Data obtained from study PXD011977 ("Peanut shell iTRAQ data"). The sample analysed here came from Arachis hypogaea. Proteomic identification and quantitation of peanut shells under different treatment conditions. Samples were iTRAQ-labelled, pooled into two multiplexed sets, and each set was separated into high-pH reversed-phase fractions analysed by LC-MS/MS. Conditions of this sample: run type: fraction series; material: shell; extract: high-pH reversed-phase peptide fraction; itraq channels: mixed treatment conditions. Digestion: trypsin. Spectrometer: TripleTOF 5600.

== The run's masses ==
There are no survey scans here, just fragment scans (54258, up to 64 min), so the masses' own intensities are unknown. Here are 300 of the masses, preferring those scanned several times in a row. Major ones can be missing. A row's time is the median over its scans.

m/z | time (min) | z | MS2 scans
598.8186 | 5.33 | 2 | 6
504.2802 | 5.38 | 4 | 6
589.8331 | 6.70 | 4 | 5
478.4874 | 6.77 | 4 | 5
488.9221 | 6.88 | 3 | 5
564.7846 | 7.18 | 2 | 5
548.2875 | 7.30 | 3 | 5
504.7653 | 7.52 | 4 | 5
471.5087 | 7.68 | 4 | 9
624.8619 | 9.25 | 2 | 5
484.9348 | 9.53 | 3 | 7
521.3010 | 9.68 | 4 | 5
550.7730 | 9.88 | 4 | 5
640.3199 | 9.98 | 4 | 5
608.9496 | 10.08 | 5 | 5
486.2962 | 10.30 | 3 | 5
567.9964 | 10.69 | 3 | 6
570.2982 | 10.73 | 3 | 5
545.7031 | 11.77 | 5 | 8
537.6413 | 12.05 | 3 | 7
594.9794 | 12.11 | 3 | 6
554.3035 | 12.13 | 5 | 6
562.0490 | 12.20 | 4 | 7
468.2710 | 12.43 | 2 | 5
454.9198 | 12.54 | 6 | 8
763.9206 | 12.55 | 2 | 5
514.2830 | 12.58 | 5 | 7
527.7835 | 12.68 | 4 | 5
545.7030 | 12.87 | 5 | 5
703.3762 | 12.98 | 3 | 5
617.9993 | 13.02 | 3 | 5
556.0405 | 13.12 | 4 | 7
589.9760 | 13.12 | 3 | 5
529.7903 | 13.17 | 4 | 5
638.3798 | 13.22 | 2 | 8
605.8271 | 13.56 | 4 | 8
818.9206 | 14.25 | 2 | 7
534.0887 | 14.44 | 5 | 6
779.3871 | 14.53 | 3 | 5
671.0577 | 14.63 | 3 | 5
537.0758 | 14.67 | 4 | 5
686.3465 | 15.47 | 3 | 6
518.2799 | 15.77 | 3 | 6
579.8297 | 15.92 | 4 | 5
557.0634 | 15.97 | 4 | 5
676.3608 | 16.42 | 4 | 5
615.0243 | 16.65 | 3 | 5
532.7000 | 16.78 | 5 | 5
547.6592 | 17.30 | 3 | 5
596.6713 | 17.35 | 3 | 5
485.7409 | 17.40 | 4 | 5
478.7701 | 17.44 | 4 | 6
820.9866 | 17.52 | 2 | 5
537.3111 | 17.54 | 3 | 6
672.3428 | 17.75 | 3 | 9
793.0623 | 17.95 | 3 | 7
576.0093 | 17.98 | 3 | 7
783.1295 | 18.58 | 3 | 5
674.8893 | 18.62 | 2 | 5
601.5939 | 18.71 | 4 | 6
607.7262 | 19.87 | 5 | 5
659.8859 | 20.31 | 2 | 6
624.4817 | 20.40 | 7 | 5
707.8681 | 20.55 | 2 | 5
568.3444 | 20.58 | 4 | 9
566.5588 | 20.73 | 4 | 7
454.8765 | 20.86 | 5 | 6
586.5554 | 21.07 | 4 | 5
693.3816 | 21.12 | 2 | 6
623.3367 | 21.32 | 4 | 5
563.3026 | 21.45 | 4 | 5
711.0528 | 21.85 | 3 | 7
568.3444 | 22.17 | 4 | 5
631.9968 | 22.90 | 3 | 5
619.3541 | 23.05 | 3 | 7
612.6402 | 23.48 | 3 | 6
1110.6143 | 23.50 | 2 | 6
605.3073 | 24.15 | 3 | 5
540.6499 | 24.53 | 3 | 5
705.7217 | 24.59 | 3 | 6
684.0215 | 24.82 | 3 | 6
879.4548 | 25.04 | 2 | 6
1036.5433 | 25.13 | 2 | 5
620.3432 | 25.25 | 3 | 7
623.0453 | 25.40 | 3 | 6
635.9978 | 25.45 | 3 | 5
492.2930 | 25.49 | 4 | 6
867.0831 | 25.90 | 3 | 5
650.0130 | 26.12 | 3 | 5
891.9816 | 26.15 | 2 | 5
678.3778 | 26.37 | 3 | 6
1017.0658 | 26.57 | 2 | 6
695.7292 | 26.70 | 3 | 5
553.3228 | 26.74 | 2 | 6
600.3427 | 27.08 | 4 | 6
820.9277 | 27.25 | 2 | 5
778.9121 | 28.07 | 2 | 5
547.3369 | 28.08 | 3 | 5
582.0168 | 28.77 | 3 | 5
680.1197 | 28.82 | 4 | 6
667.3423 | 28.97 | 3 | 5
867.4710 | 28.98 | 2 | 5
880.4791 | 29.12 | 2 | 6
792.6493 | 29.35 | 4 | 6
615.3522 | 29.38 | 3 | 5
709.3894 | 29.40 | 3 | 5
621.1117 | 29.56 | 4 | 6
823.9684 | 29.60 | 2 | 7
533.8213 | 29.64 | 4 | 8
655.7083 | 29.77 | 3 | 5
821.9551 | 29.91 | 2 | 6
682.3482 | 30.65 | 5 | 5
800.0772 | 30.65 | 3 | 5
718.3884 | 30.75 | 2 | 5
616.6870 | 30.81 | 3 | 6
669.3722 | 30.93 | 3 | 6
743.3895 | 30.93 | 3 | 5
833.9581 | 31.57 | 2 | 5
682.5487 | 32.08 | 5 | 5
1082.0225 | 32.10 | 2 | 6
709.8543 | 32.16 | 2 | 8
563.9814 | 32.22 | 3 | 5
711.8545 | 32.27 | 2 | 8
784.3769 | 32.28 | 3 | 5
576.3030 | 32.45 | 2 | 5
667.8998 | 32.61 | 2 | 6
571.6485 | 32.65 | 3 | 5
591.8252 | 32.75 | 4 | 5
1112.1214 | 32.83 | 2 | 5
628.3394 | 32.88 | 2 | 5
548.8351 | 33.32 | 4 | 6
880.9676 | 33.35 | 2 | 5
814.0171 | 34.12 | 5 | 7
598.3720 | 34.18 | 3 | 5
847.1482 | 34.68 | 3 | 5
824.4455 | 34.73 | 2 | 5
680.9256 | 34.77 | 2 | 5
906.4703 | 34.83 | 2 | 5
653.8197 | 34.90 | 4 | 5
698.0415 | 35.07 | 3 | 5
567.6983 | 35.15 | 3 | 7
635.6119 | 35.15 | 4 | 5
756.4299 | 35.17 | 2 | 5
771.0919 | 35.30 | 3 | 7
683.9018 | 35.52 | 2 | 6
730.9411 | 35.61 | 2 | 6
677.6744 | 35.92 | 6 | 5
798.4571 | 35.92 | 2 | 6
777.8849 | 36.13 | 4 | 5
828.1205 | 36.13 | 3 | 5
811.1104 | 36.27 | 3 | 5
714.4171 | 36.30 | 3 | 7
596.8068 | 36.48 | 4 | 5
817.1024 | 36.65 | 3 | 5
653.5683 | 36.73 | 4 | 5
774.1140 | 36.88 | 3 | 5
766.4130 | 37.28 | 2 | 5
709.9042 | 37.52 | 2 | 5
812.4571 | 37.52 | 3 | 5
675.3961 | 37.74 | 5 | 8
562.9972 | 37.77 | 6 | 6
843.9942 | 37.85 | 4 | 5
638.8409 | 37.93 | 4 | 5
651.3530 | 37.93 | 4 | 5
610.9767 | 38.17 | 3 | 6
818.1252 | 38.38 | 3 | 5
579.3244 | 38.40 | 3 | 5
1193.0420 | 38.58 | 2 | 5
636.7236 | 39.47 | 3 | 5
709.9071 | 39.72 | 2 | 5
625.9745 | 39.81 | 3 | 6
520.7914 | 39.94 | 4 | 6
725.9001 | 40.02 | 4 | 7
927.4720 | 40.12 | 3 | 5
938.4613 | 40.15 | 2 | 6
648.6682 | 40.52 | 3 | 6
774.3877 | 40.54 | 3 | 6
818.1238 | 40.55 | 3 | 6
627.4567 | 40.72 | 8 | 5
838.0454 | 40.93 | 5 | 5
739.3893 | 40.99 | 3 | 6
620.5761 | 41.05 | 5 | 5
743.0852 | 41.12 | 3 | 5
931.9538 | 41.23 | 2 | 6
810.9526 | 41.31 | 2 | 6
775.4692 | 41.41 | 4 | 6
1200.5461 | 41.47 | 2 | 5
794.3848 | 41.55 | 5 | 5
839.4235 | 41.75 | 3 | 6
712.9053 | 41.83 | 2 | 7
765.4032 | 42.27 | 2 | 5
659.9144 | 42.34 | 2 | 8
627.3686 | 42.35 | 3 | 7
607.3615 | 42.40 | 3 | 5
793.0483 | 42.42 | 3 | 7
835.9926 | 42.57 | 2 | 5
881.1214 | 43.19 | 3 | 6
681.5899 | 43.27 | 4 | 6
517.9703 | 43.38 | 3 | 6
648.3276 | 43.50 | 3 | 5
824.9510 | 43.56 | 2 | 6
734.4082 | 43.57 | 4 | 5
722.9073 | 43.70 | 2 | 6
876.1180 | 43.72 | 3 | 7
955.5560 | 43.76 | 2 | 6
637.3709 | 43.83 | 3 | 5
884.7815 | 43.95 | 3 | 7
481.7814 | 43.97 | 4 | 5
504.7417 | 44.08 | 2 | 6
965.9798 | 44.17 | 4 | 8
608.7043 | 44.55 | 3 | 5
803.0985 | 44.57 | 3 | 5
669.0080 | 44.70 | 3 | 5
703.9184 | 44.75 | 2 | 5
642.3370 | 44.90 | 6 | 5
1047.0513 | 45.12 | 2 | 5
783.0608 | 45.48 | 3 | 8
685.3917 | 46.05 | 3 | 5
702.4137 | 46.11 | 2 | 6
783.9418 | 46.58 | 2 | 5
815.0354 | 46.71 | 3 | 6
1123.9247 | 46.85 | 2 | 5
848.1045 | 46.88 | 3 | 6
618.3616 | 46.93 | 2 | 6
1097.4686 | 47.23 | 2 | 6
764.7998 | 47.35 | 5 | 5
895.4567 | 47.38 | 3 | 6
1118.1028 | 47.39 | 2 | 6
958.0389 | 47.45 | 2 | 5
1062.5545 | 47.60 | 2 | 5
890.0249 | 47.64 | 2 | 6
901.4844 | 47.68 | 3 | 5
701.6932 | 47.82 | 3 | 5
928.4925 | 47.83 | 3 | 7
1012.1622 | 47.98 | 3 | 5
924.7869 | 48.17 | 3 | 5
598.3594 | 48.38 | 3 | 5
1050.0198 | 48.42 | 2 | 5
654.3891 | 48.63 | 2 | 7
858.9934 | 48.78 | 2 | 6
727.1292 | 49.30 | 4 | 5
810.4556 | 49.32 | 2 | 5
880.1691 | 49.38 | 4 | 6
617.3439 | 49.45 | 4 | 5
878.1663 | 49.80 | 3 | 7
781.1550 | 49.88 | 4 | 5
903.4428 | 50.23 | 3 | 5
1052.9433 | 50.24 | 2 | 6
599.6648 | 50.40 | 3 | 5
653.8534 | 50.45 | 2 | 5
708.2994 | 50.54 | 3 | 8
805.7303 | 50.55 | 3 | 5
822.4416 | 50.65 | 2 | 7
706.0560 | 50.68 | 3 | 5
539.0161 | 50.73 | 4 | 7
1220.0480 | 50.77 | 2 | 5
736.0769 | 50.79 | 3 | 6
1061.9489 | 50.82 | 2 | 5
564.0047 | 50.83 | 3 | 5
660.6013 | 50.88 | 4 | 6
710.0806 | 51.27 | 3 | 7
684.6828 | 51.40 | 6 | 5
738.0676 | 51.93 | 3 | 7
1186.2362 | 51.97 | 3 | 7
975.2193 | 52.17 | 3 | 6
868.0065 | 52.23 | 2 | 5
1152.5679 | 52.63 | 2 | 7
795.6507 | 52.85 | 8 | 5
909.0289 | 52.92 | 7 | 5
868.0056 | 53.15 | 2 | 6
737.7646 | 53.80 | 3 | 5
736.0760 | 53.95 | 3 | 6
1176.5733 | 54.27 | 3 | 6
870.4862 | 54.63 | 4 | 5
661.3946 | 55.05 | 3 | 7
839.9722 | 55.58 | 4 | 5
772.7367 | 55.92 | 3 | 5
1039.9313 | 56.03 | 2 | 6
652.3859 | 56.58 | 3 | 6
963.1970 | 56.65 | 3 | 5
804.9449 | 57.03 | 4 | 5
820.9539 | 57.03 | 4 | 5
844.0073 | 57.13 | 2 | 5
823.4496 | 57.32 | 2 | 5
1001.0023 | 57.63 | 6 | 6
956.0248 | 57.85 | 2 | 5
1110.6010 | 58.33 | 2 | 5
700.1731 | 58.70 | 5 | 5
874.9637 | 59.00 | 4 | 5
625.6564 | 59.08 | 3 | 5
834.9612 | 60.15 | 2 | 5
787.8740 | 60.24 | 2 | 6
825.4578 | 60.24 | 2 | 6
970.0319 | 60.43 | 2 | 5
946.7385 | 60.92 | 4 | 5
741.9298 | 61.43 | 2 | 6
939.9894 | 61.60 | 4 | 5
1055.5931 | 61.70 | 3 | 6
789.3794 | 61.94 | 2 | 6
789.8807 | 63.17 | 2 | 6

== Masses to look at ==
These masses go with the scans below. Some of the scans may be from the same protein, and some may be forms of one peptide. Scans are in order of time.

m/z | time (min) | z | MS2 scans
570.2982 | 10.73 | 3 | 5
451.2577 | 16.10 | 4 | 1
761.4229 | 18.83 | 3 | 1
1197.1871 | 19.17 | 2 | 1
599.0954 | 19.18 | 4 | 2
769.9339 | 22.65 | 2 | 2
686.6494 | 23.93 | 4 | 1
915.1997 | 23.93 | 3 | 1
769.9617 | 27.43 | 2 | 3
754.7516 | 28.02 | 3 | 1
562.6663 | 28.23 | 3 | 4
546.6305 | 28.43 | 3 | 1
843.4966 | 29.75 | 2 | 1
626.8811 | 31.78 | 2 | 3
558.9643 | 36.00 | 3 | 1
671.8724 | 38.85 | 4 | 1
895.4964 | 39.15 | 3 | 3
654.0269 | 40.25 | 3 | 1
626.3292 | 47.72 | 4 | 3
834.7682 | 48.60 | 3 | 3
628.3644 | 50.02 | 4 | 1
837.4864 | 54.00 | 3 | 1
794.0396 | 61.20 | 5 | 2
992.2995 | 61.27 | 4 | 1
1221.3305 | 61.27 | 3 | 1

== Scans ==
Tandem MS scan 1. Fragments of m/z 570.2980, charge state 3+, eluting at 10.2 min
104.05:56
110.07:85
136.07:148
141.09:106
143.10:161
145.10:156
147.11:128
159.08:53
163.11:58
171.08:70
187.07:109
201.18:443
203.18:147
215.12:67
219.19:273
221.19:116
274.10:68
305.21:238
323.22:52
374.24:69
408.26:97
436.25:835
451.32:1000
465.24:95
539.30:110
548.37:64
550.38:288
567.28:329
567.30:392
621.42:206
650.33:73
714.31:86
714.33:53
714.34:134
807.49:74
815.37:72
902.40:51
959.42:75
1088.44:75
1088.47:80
Sequence: [+304.2054]-MMM[+15.9949]TSGEAVK[+304.2054] 95%
Protein: ADP/ATP translocase (Ahy_B08g093459, A0A444Y6B9)
Fragment assignments:
  104.05 imm M
  159.08 int GE-CO
  187.07 int GE
  274.10 int SGE
  305.21 intact tag
  408.26 a1
  436.25 b1
  451.32 y1
  539.30 a2
  550.38 y2
  567.30 b2
  621.42 y3
  650.33 b3-CH4SO
  714.33 b3
  807.49 y5
  815.37 b4
  902.40 b5
  959.42 b6
  1088.47 b7

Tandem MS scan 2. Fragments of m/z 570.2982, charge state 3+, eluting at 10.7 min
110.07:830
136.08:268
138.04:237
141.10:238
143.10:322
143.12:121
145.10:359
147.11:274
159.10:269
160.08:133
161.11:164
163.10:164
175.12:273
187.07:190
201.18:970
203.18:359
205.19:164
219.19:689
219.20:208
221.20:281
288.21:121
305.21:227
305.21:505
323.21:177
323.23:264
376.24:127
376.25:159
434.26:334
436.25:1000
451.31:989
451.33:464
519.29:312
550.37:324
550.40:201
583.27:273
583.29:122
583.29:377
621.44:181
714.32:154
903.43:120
Same precursor as scan 1. A modification may sit on another residue here, which would move the fragments between the two sites. Shared peaks include scan 1's b1, b3 and y1.
Sequence: [+304.2054]-MM[+15.9949]MTSGEAVK[+304.2054] 90%
Protein: ADP/ATP translocase (Ahy_B08g093459, A0A444Y6B9)
Fragment assignments:
  305.21 intact tag
  436.25 b1
  451.31 y1
  519.29 b2-CH4SO
  583.29 b2
  714.32 b3

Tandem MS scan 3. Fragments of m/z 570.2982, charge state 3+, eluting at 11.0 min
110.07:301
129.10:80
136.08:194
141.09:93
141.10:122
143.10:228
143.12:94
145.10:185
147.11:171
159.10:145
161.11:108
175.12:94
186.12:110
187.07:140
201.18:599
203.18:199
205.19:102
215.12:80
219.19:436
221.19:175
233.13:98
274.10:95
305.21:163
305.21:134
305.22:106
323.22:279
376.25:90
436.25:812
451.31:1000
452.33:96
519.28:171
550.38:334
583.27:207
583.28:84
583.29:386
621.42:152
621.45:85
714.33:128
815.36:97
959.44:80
Same precursor as scan 2 and at about the same time. Recurring here: that scan's b1, b2, b3 and y1.
Sequence: [+304.2054]-MM[+15.9949]MTSGEAVK[+304.2054] 90%
Protein: ADP/ATP translocase (Ahy_B08g093459, A0A444Y6B9)
Fragment assignments:
  274.10 int SGE
  436.25 b1
  451.31 y1
  550.38 y2
  583.29 b2
  621.42 y3
  714.33 b3
  815.36 b4
  959.44 b6

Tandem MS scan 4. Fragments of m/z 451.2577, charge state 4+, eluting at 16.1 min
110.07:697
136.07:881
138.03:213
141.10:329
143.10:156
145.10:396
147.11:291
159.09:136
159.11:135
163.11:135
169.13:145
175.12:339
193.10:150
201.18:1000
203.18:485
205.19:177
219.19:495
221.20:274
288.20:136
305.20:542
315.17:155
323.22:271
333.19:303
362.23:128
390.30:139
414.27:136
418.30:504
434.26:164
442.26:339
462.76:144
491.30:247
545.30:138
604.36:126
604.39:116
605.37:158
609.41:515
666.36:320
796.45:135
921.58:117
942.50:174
Sequence: [+304.2054]-HPVAGTGVIGYIGTR 90%
Protein: Peptidase M20 dimerisation domain-containing protein (Ahy_B09g095086, A0A444XDA0)
Fragment assignments:
  110.07 imm H
  136.07 imm Y
  175.12 y1
  315.17 y3-H2O
  333.19 y3
  434.26 b6 2+
  442.26 b1
  462.76 b7 2+
  666.36 y6

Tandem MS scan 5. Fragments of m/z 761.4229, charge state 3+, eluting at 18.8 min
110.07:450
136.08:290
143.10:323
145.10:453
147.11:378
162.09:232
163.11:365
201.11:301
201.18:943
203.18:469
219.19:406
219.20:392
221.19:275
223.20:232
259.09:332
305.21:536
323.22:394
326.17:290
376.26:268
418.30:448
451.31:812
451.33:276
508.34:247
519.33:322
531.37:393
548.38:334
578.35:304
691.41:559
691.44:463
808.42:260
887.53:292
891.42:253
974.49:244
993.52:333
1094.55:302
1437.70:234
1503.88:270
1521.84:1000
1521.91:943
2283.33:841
Sequence: [+304.2054]-TTALPVEISTQEQEK[+304.2054] 30%
Protein: Uncharacterized protein (Ahy_B10g100601, A0A444WX67), if the peptide is right
Fragment assignments:
  305.21 intact tag
  451.31 y1
  578.35 b3
  691.44 b4

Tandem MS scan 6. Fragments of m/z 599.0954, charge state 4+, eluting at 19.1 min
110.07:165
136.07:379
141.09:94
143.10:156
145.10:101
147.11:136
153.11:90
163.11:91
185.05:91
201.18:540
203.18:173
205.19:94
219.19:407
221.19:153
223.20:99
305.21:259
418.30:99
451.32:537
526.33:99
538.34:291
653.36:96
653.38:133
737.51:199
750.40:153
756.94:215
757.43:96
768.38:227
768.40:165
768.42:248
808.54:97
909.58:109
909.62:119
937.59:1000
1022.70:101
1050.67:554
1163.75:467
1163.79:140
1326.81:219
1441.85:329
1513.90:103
Sequence: [+304.2054]-K[+304.2054]AEILYN[+0.9840]AIDDSK[+304.2054] 98%
Protein: Phosphoserine aminotransferase (Ahy_Scaffold1g107191, A0A444WUY4)
Fragment assignments:
  136.07 imm Y
  451.32 y1
  538.34 y2
  653.38 y3
  737.51 b1
  750.40 y4-H2O
  756.94 b8 2+
  768.40 y4
  808.54 b2
  909.58 a3
  937.59 b3
  1050.67 b4
  1163.75 b5
  1326.81 b6
  1441.85 b7

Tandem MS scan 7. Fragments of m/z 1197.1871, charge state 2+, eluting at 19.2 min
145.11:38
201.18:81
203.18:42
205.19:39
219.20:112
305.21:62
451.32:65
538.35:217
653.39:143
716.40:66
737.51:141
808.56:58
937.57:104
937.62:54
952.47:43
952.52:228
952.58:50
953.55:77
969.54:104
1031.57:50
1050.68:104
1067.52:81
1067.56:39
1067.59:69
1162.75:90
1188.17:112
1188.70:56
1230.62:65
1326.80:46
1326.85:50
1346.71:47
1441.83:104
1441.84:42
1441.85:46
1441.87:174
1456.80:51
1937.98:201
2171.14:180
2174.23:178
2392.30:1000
The same neutral mass as scan 6, in a different charge state and at about the same time. Recurring here: that scan's b1, b4, b6, b7, y1, y2 and y3.
Sequence: [+304.2054]-K[+304.2054]AEILYN[+0.9840]AIDDSK[+304.2054] 99%
Protein: Phosphoserine aminotransferase (Ahy_Scaffold1g107191, A0A444WUY4)
Fragment assignments:
  305.21 intact tag
  451.32 y1
  538.35 y2
  653.39 y3
  737.51 b1
  808.56 b2
  952.52 y6
  1050.68 b4
  1067.56 y7
  1188.17 precursor-H2O 2+
  1188.70 precursor-NH3 2+
  1230.62 y8
  1326.80 b6
  1441.85 b7
  1456.80 y10

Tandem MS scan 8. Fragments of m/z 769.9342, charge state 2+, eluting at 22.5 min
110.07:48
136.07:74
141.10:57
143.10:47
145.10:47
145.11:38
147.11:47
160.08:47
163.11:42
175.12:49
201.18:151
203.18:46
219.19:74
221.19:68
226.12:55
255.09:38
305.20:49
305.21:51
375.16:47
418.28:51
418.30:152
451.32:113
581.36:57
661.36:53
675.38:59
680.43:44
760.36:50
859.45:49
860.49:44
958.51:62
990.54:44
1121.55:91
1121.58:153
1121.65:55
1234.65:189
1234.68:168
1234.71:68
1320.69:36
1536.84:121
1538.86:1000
Sequence: [+304.2054]-LYVVQTRPQM 90%
Protein: Uncharacterized protein (Ahy_B03g062802, A0A444ZVR5)
Fragment assignments:
  136.07 imm Y
  375.16 y3
  418.30 b1
  581.36 b2
  680.43 b3
  859.45 y7
  958.51 y8
  1121.58 y9
  1538.86 precursor

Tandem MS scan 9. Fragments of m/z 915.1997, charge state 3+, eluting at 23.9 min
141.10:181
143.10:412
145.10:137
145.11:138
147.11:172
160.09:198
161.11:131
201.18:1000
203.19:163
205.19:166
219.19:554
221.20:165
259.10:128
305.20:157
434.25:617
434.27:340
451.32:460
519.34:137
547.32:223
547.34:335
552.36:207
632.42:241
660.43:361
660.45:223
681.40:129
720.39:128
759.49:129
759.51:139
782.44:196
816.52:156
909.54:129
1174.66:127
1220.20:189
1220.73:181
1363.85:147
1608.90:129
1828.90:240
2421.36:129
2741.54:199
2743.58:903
Sequence: [+304.2054]-ELIVGK[+304.2054]DDELLQTETK[+304.2054] 99%
Protein: NAD(P)-binding domain-containing protein (Ahy_A02g007303, A0A445EC07)
Fragment assignments:
  451.32 y1
  519.34 a2
  547.34 b2
  552.36 y2
  632.42 a3
  660.43 b3
  681.40 y3
  720.39 int GK[+304.2054]DD
  759.49 b4
  816.52 b5
  909.54 precursor-NH3 3+
  1363.85 b7
  2743.58 precursor

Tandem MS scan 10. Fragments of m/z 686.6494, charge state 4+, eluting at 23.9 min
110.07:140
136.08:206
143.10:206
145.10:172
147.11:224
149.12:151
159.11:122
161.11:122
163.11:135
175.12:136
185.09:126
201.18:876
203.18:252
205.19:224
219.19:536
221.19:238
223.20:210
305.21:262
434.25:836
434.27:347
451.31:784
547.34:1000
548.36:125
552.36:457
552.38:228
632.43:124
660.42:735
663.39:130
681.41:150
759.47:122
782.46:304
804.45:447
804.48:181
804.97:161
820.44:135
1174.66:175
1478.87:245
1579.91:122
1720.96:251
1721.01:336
The same neutral mass as scan 9, in a different charge state and at about the same time. Recurring here: that scan's b2, b3, y1, y2 and y3.
Sequence: [+304.2054]-ELIVGK[+304.2054]DDELLQTETK[+304.2054] 99%
Protein: NAD(P)-binding domain-containing protein (Ahy_A02g007303, A0A445EC07)
Fragment assignments:
  305.21 intact tag
  434.25 b1
  451.31 y1
  547.34 b2
  552.36 y2
  632.43 a3
  660.42 b3
  663.39 y3-H2O
  681.41 y3
  782.46 y4
  804.45 b9 2+
  1478.87 b8
  1721.01 b10

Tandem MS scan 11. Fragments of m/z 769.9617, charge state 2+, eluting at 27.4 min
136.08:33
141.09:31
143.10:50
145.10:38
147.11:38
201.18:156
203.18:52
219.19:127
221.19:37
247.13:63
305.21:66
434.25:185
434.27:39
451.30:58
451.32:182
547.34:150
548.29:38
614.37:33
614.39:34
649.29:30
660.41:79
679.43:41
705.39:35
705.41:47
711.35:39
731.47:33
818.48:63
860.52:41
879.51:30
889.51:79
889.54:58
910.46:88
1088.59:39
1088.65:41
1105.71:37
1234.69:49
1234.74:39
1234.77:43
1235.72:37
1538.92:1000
Sequence: [+304.2054]-ELLAELDK[+304.2054] 99%
Protein: Uncharacterized protein (Ahy_B03g062802, A0A444ZVR5)
Fragment assignments:
  305.21 intact tag
  434.25 b1
  451.32 y1
  547.34 b2
  660.41 b3
  679.43 y3
  731.47 b4
  879.51 y5
  1088.65 y7-NH3
  1538.92 precursor

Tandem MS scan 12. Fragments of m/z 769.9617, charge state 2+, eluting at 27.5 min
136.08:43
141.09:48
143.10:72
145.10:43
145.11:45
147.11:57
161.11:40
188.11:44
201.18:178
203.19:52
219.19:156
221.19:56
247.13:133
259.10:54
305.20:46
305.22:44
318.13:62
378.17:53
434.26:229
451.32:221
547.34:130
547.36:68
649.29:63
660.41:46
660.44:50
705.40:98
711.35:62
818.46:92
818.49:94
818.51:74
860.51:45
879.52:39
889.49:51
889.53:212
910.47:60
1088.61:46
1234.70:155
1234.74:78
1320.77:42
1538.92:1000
The same precursor as scan 11 and at about the same time. Shared peaks include scan 11's b1, b2, y1 and y5.
Sequence: [+304.2054]-ELLAELDK[+304.2054] 99%
Protein: Uncharacterized protein (Ahy_B03g062802, A0A444ZVR5)
Fragment assignments:
  434.26 b1
  451.32 y1
  547.34 b2
  860.51 b5
  879.52 y5
  1088.61 b7

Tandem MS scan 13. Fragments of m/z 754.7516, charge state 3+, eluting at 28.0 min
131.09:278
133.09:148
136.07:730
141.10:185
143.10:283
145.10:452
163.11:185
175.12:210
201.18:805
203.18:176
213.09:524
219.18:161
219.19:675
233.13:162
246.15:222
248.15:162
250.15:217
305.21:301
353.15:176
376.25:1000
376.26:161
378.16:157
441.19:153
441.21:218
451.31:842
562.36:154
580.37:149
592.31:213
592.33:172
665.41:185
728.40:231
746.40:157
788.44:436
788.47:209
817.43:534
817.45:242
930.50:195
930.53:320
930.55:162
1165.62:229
Sequence: [+304.2054]-GTEPVYVDYVAVDVK[+304.2054] 90%
Protein: DNA-directed RNA polymerase subunit beta (Ahy_B08g089970, A0A444XZA3)
Fragment assignments:
  136.07 imm Y
  305.21 intact tag
  451.31 y1
  592.33 b3
  665.41 y3
  788.44 b5
  1165.62 b8

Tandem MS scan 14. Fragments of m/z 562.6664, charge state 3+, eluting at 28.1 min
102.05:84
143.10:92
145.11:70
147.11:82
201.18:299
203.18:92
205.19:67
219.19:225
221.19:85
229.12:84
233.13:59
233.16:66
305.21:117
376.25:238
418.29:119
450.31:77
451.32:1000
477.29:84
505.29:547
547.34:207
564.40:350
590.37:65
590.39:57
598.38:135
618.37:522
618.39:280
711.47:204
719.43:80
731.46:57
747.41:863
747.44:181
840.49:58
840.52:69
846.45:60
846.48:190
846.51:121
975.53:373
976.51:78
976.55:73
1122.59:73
Sequence: [+304.2054]-AELEVEFIK[+304.2054] 99%
Protein: Phosphoserine aminotransferase (Ahy_Scaffold1g107191, A0A444WUY4)
Fragment assignments:
  102.05 imm E
  229.12 int EV
  305.21 intact tag
  376.25 b1
  451.32 y1
  477.29 a2
  505.29 b2
  564.40 y2
  590.39 a3
  618.37 b3
  711.47 y3
  719.43 a4
  747.41 b4
  846.48 b5
  975.53 b6
  1122.59 b7

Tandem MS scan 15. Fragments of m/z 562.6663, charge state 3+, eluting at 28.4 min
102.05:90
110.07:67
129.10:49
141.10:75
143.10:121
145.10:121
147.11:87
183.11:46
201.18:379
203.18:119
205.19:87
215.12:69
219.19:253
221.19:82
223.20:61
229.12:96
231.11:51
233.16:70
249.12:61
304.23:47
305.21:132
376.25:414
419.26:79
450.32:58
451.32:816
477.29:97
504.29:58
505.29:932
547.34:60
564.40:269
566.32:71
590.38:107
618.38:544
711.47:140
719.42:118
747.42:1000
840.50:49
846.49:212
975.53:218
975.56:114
The same precursor as scan 14 and at about the same time. Shared peaks include scan 14's b2, b3, b4, b5, b6, y1, y2 and y3.
Sequence: [+304.2054]-AELEVEFIK[+304.2054] 99%
Protein: Phosphoserine aminotransferase (Ahy_Scaffold1g107191, A0A444WUY4)
Fragment assignments:
  102.05 imm E
  229.12 int EV
  305.21 intact tag
  376.25 b1
  451.32 y1
  477.29 a2
  505.29 b2
  564.40 y2
  590.38 a3
  618.38 b3
  711.47 y3
  719.42 a4
  747.42 b4
  840.50 y4
  846.49 b5
  975.53 b6

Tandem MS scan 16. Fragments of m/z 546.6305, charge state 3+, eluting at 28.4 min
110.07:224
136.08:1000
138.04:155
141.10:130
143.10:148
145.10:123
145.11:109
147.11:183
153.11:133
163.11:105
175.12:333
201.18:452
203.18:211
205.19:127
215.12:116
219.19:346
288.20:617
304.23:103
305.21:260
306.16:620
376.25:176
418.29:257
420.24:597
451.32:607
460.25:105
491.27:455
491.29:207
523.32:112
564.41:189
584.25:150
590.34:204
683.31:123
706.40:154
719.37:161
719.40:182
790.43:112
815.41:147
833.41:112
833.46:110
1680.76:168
Sequence: [+304.2054]-IGGADDVFVGDIR 90%
Protein: NAD(P)-binding domain-containing protein (Ahy_A02g007303, A0A445EC07)
Fragment assignments:
  175.12 y1
  288.20 y2
  418.29 b1
  460.25 y4
  706.40 y6
  815.41 b6-H2O

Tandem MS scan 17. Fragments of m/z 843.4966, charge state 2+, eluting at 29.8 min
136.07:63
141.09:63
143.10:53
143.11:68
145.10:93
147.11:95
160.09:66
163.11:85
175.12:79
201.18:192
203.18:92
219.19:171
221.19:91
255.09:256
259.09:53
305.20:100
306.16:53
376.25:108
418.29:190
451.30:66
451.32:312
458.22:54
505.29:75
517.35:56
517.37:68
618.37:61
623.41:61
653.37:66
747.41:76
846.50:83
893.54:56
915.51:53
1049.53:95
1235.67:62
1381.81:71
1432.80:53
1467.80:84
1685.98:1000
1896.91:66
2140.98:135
Same neutral mass as scan 14, at another charge, but 2 min later. Recurring here: scan 14's b1, b2, b3, b4, b5 and y1.
Sequence: [+304.2054]-AELEVEFIK[+304.2054] 99%
Protein: Phosphoserine aminotransferase (Ahy_Scaffold1g107191, A0A444WUY4)
Fragment assignments:
  376.25 b1
  451.32 y1
  505.29 b2
  618.37 b3
  747.41 b4
  846.50 b5
  1235.67 b8

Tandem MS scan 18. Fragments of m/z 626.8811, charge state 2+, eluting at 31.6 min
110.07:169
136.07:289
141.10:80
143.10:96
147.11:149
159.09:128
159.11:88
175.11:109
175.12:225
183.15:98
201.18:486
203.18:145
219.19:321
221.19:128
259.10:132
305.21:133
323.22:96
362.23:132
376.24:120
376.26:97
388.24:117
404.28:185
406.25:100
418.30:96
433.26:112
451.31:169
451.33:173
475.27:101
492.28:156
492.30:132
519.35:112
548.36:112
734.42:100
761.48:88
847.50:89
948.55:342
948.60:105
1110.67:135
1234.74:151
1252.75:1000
Sequence: [+304.2054]-ITLEFGLR 30%; [+304.2054]-TLLEFGLR 15%
The fragments do not clearly separate these candidates.
Fragment assignments for the first candidate:
  175.12 y1
  305.21 intact tag
  418.30 b1
  475.27 y4-NH3
  492.28 y4
  519.35 b2
  734.42 y6
  761.48 b4

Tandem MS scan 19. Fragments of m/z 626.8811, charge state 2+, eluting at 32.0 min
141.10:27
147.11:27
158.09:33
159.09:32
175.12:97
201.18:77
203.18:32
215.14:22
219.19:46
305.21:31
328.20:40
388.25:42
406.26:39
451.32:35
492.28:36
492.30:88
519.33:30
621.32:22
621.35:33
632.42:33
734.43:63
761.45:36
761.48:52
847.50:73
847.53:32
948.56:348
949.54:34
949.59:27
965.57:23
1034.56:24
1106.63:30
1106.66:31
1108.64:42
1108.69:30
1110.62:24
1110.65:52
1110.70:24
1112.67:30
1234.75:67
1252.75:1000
Sequence: [+304.2054]-TLLEFGLR 99%
Protein: Nicotinate phosphoribosyltransferase (Ahy_A01g003656, A0A445ETV9)
Fragment assignments:
  158.09 y1-NH3
  175.12 y1
  328.20 y3-NH3
  406.26 b1
  492.30 y4
  632.42 b3
  734.43 y6
  761.48 b4
  847.50 y7
  965.57 b6

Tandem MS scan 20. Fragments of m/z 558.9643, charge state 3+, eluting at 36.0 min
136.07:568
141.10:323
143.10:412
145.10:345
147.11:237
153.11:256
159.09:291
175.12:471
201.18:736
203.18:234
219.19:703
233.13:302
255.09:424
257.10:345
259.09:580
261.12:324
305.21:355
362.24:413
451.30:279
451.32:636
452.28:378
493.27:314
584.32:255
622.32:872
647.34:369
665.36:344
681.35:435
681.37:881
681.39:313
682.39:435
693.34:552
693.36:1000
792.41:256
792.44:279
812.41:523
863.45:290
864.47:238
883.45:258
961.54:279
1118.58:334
Sequence: [+304.2054]-GMEAVAMPYVFR 90%
Protein: DNA-directed RNA polymerase subunit beta (Ahy_B08g089970, A0A444XZA3)
Fragment assignments:
  136.07 imm Y
  175.12 y1
  362.24 b1
  493.27 b2
  584.32 y4
  622.32 b3
  665.36 a4
  681.37 y5
  693.36 b4
  792.41 b5
  812.41 y6
  863.45 b6
  883.45 y7

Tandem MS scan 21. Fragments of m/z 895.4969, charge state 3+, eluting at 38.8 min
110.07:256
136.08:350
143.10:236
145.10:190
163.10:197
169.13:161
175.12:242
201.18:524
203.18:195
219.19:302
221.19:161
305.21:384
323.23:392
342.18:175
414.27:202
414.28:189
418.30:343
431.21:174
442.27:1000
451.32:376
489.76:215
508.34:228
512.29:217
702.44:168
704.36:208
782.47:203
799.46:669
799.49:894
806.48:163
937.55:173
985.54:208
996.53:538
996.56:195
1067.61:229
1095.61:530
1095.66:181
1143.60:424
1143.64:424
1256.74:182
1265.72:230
Sequence: [+304.2054]-HPVAETGVIGYIGTGEPPFVALR 90%
Protein: a variant or close relative of Peptidase M20 dimerisation domain-containing protein (Ahy_B09g095086, A0A444XDA0)
Fragment assignments:
  110.07 imm H
  136.08 imm Y
  175.12 y1
  342.18 int PPF
  414.28 a1
  442.27 b1
  489.76 b7-H2O 2+
  512.29 int PPFVA
  702.44 y6
  782.47 y7-NH3
  799.49 y7
  985.54 y9
  996.53 b7
  1067.61 a8
  1095.61 b8
  1143.60 y11
  1265.72 b10

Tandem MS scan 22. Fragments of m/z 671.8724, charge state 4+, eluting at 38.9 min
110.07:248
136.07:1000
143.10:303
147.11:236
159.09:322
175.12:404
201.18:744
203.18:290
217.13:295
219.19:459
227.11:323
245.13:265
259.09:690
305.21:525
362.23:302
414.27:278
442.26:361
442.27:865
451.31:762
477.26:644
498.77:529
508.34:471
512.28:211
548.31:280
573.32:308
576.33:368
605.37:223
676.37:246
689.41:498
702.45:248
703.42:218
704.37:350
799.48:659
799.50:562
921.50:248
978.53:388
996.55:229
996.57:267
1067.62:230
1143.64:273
Same neutral mass as scan 21, in a different charge state and at about the same time. Shared peaks include scan 21's b1, b7, y1 and y7.
Sequence: [+304.2054]-HPVAETGVIGYIGTGEPPFVALR 90%
Protein: a variant or close relative of Peptidase M20 dimerisation domain-containing protein (Ahy_B09g095086, A0A444XDA0)
Fragment assignments:
  110.07 imm H
  136.07 imm Y
  175.12 y1
  305.21 intact tag
  414.27 a1
  442.27 b1
  498.77 b7 2+
  512.28 int PPFVA
  548.31 b8 2+
  605.37 y5
  799.48 y7
  921.50 b6-H2O
  978.53 b7-H2O
  996.55 b7

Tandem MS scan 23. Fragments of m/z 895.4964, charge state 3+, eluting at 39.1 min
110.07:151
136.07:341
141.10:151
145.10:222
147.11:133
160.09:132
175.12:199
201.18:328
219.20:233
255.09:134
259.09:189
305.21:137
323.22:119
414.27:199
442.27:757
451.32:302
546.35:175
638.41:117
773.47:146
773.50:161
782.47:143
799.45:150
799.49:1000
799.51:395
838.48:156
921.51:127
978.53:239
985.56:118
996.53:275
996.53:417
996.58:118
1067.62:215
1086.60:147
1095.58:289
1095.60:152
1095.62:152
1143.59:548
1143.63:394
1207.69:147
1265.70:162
The same precursor as scan 21 and at about the same time. The peaks in common include that scan's b1, b7, b8, y1, y7 and y9.
Sequence: [+304.2054]-HPVAETGVIGYIGTGEPPFVALR 99%
Protein: a variant or close relative of Peptidase M20 dimerisation domain-containing protein (Ahy_B09g095086, A0A444XDA0)
Fragment assignments:
  110.07 imm H
  136.07 imm Y
  175.12 y1
  305.21 intact tag
  414.27 a1
  442.27 b1
  638.41 b3
  782.47 y7-NH3
  799.49 y7
  838.48 b5
  921.51 b6-H2O
  978.53 b7-H2O
  985.56 y9
  996.53 b7
  1067.62 a8
  1086.60 y10
  1095.60 b8
  1143.63 y11
  1265.70 b10

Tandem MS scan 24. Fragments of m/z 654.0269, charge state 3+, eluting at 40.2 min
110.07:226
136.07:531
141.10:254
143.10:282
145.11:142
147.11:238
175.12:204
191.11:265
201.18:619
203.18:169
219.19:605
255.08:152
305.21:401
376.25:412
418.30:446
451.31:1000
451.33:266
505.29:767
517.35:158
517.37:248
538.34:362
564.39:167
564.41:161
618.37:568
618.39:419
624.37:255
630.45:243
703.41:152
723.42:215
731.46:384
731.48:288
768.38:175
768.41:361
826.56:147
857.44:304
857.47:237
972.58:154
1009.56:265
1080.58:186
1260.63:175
Against scan 6, the neutral mass is about 433.29 Da lighter. Recurring here: scan 6's y1, y2 and y4.
Sequence: [+304.2054]-AEILYNAIDDSK[+304.2054] 90%
Protein: Phosphoserine aminotransferase (Ahy_Scaffold1g107191, A0A444WUY4)
Fragment assignments:
  136.07 imm Y
  376.25 b1
  451.31 y1
  505.29 b2
  538.34 y2
  618.39 b3
  731.46 b4
  768.41 y4

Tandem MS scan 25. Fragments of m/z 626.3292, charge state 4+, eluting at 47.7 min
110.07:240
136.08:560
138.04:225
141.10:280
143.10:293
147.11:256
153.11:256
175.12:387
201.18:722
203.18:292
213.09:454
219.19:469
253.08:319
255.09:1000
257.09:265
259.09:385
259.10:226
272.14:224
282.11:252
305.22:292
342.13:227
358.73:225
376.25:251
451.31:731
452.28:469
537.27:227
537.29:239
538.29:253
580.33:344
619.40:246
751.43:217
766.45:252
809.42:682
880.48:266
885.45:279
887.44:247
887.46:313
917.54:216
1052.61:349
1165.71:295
Sequence: [+304.2054]-FQGGDAFNVIPDSVTIGGTFR 90%
Protein: Peptidase M20 dimerisation domain-containing protein (Ahy_B09g095086, A0A444XDA0)
Fragment assignments:
  175.12 y1
  452.28 b1
  537.27 y5
  580.33 b2
  809.42 b5

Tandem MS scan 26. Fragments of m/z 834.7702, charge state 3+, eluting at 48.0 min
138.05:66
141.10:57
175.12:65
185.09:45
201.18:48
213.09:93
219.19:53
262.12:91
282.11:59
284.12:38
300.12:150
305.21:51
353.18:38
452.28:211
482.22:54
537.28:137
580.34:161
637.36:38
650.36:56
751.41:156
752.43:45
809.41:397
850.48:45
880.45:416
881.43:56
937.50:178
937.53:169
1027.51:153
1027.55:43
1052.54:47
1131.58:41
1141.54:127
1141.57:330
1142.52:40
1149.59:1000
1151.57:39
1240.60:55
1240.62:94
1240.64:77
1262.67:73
Same neutral mass as scan 25, in a different charge state and at about the same time. The peaks in common include scan 25's b1, b2, b5, y1 and y5.
Sequence: [+304.2054]-FQGGDAFNVIPDSVTIGGTFR 99%
Protein: Peptidase M20 dimerisation domain-containing protein (Ahy_B09g095086, A0A444XDA0)
Fragment assignments:
  175.12 y1
  185.09 int PD-CO
  213.09 int PD
  262.12 int FN
  300.12 int PDS
  305.21 intact tag
  452.28 b1
  537.28 y5
  580.34 b2
  637.36 b3
  650.36 y6
  751.41 y7
  809.41 b5
  850.48 y8
  880.45 b6
  937.50 y9
  1027.51 b7
  1052.54 y10
  1131.58 y11-H2O
  1141.57 b8
  1149.59 y11
  1240.62 b9
  1262.67 y12

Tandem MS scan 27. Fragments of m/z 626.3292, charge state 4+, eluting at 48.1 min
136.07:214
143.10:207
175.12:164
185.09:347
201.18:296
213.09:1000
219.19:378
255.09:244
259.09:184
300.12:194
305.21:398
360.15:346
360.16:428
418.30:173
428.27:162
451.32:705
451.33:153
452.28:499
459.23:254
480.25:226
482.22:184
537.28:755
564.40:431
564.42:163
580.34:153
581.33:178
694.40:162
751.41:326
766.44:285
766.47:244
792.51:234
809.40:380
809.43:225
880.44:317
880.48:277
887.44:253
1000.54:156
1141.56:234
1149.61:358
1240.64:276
The same precursor as scan 25 and at about the same time. The peaks in common include that scan's b1, b2, b5, y1 and y5.
Sequence: [+304.2054]-FQGGDAFNVIPDSVTIGGTFR 99%
Protein: Peptidase M20 dimerisation domain-containing protein (Ahy_B09g095086, A0A444XDA0)
Fragment assignments:
  175.12 y1
  300.12 int PDS
  305.21 intact tag
  452.28 b1
  480.25 y4
  537.28 y5
  580.34 b2
  751.41 y7
  809.40 b5
  880.44 b6
  1141.56 b8
  1149.61 y11
  1240.64 b9

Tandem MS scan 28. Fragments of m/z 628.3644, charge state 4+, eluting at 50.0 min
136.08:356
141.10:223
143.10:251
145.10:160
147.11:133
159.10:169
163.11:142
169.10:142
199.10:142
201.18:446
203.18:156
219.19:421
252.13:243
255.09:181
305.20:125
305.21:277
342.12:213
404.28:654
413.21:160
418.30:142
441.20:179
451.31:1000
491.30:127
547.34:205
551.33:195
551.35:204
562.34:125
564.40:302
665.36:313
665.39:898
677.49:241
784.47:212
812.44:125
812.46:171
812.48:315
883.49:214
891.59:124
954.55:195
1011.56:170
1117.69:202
Sequence: [+304.2054]-VFNFAAGPATLPEN[+0.9840]VLLK[+304.2054] 95%
Protein: Phosphoserine aminotransferase (Ahy_Scaffold1g107191, A0A444WUY4)
Fragment assignments:
  169.10 int PA
  305.21 intact tag
  404.28 b1
  441.20 int PEN[+0.9840]V
  451.31 y1
  551.35 b2
  564.40 y2
  665.39 b3
  677.49 y3
  784.47 a4
  812.46 b4
  883.49 b5
  891.59 y5
  954.55 b6
  1011.56 b7
  1117.69 y7

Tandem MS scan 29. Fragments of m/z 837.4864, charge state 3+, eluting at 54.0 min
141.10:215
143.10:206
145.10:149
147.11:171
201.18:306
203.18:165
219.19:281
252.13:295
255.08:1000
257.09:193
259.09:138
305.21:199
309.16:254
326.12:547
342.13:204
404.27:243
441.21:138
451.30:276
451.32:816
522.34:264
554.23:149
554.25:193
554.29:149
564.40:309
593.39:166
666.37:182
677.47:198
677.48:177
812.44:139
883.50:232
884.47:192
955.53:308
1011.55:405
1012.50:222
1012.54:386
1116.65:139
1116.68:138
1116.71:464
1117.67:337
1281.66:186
Same neutral mass as scan 28, at another charge, but 4 min later. A modification may sit on another residue here, which would move the fragments between the two sites. Shared peaks include that scan's b1, y1, y2 and y3.
Sequence: [+304.2054]-VFN[+0.9840]FAAGPATLPENVLLK[+304.2054] 95%
Protein: Phosphoserine aminotransferase (Ahy_Scaffold1g107191, A0A444WUY4)
Fragment assignments:
  305.21 intact tag
  404.27 b1
  451.32 y1
  564.40 y2
  666.37 b3
  677.48 y3
  884.47 b5
  955.53 b6
  1012.54 b7
  1116.68 y7
  1281.66 b10

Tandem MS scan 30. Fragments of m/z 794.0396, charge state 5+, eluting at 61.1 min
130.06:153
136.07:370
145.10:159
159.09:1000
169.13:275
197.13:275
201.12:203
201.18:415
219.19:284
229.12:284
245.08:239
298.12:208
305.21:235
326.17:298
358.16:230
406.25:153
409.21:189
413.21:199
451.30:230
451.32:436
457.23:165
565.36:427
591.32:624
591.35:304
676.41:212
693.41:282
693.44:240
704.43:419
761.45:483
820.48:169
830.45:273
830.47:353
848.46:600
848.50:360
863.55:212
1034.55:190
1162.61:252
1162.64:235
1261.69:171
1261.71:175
Sequence: [+304.2054]-TANLGSWQVISPVETVGYVEVVDELLAVQNK[+304.2054] 90%
Protein: Uncharacterized protein (Ahy_B03g062802, A0A444ZVR5)
Fragment assignments:
  136.07 imm Y
  159.09 imm W
  169.13 int PV-CO
  197.13 int PV
  201.12 int IS
  229.12 int VE
  245.08 int DE
  358.16 int DEL
  413.21 int AVQN
  451.32 y1
  457.23 int VDEL
  565.36 y2
  591.35 b3
  676.41 y3-NH3
  693.41 y3
  704.43 b4
  761.45 b5
  830.47 b6-H2O
  1034.55 b7
  1162.61 b8
  1261.69 b9

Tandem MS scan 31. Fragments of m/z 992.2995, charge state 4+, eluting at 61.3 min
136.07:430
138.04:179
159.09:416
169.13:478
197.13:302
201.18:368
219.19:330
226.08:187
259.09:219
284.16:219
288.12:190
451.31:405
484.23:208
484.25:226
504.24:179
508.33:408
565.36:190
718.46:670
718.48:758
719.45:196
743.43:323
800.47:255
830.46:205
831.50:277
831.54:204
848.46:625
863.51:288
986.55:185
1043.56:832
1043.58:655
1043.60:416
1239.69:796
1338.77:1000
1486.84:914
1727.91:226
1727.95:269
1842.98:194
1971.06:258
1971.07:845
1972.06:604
Sequence: [+304.2054]-TANLGSWQVISPVETVGYVEVVDELLAVQNK[+304.2054] 60%
Protein: Uncharacterized protein (Ahy_B03g062802, A0A444ZVR5), if the peptide is right
Fragment assignments:
  136.07 imm Y
  159.09 imm W
  451.31 y1
  565.36 y2
  743.43 b5-H2O
  830.46 b6-H2O
  863.51 y5

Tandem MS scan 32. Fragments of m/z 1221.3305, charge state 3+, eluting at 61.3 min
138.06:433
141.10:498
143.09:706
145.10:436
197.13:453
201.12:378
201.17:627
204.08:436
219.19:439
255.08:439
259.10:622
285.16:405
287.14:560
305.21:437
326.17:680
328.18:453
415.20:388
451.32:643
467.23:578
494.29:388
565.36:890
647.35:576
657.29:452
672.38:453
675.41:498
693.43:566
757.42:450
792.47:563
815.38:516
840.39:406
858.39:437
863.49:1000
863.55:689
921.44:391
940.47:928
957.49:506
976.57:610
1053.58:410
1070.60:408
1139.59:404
Compared with scan 30, this peptide measures about 304.19 Da lighter. The peaks in common include that scan's y1, y2 and y3. Moved by the same mass: that scan's b8 to 858.39, b9 to 957.49.
Sequence: TANLGSWQVISPVETVGYVEVVDELLAVQNK[+304.2054] 60%
Protein: Uncharacterized protein (Ahy_B03g062802, A0A444ZVR5), if the peptide is right
Fragment assignments:
  285.16 int NLG
  287.14 b3
  326.17 int PVE
  451.32 y1
  565.36 y2
  675.41 y3-H2O
  693.43 y3
  792.47 y4
  840.39 b8-H2O
  858.39 b8
  957.49 b9
  1139.59 b11-H2O

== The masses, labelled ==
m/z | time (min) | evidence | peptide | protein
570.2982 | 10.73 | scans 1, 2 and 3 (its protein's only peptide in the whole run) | [+304.2054]-MMM[+15.9949]TSGEAVK[+304.2054] | ADP/ATP translocase (A0A444Y6B9) (rests on one peptide)
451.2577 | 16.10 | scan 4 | [+304.2054]-HPVAGTGVIGYIGTR | Peptidase M20 dimerisation domain-containing protein (A0A444XDA0)
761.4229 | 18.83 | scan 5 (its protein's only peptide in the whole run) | [+304.2054]-TTALPVEISTQEQEK[+304.2054] (only a guess) | Uncharacterized protein (A0A444WX67), if the peptide is right (rests on one peptide)
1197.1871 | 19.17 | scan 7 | [+304.2054]-K[+304.2054]AEILYN[+0.9840]AIDDSK[+304.2054] | Phosphoserine aminotransferase (A0A444WUY4)
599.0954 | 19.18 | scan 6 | [+304.2054]-K[+304.2054]AEILYN[+0.9840]AIDDSK[+304.2054] | Phosphoserine aminotransferase (A0A444WUY4)
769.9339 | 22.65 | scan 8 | [+304.2054]-LYVVQTRPQM | Uncharacterized protein (A0A444ZVR5)
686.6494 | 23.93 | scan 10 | [+304.2054]-ELIVGK[+304.2054]DDELLQTETK[+304.2054] | NAD(P)-binding domain-containing protein (A0A445EC07)
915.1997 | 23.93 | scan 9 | [+304.2054]-ELIVGK[+304.2054]DDELLQTETK[+304.2054] | NAD(P)-binding domain-containing protein (A0A445EC07)
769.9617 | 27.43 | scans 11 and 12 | [+304.2054]-ELLAELDK[+304.2054] | Uncharacterized protein (A0A444ZVR5)
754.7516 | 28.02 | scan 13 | [+304.2054]-GTEPVYVDYVAVDVK[+304.2054] | DNA-directed RNA polymerase subunit beta (A0A444XZA3)
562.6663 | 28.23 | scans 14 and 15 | [+304.2054]-AELEVEFIK[+304.2054] | Phosphoserine aminotransferase (A0A444WUY4)
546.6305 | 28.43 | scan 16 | [+304.2054]-IGGADDVFVGDIR | NAD(P)-binding domain-containing protein (A0A445EC07)
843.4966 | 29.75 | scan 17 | [+304.2054]-AELEVEFIK[+304.2054] | Phosphoserine aminotransferase (A0A444WUY4)
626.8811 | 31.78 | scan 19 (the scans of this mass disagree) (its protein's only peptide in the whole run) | [+304.2054]-TLLEFGLR | Nicotinate phosphoribosyltransferase (A0A445ETV9) (rests on one peptide)
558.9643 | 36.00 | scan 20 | [+304.2054]-GMEAVAMPYVFR | DNA-directed RNA polymerase subunit beta (A0A444XZA3)
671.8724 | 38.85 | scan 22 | [+304.2054]-HPVAETGVIGYIGTGEPPFVALR | a variant or close relative of Peptidase M20 dimerisation domain-containing protein (A0A444XDA0)
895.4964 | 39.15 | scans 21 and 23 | [+304.2054]-HPVAETGVIGYIGTGEPPFVALR | a variant or close relative of Peptidase M20 dimerisation domain-containing protein (A0A444XDA0)
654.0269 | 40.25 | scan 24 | [+304.2054]-AEILYNAIDDSK[+304.2054] | Phosphoserine aminotransferase (A0A444WUY4)
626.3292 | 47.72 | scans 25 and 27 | [+304.2054]-FQGGDAFNVIPDSVTIGGTFR | Peptidase M20 dimerisation domain-containing protein (A0A444XDA0)
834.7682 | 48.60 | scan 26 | [+304.2054]-FQGGDAFNVIPDSVTIGGTFR | Peptidase M20 dimerisation domain-containing protein (A0A444XDA0)
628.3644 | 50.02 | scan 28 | [+304.2054]-VFNFAAGPATLPEN[+0.9840]VLLK[+304.2054] | Phosphoserine aminotransferase (A0A444WUY4)
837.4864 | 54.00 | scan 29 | [+304.2054]-VFN[+0.9840]FAAGPATLPENVLLK[+304.2054] | Phosphoserine aminotransferase (A0A444WUY4)
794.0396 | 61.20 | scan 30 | [+304.2054]-TANLGSWQVISPVETVGYVEVVDELLAVQNK[+304.2054] | Uncharacterized protein (A0A444ZVR5)
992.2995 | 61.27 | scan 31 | [+304.2054]-TANLGSWQVISPVETVGYVEVVDELLAVQNK[+304.2054] (uncertain) | Uncharacterized protein (A0A444ZVR5), if the peptide is right
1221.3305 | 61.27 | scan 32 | TANLGSWQVISPVETVGYVEVVDELLAVQNK[+304.2054] (uncertain) | Uncharacterized protein (A0A444ZVR5), if the peptide is right

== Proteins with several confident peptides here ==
- Scans 4, 21, 22, 23, 25, 26 and 27: 3 peptides of Peptidase M20 dimerisation domain-containing protein (Ahy_B09g095086, A0A444XDA0) or of its close relatives.
- Scans 6, 7, 14, 15, 17, 24, 28 and 29: 4 peptides of Phosphoserine aminotransferase (Ahy_Scaffold1g107191, A0A444WUY4). These scans cover residues 66-83, 332-344 and 368-376 of its 423 residues.
- Scans 8, 11, 12 and 30: 3 peptides of Uncharacterized protein (Ahy_B03g062802, A0A444ZVR5). These scans cover residues 338-345, 1015-1045 and 1470-1479 of its 1479 residues. Scans 31 and 32 may belong here too.
- Scans 9, 10 and 16: 2 peptides of NAD(P)-binding domain-containing protein (Ahy_A02g007303, A0A445EC07). These scans cover residues 48-60 and 188-203 of its 255 residues.
- Scans 13 and 20: 2 peptides of DNA-directed RNA polymerase subunit beta (Ahy_B08g089970, A0A444XZA3). These scans cover residues 865-879 and 1145-1156 of its 1179 residues.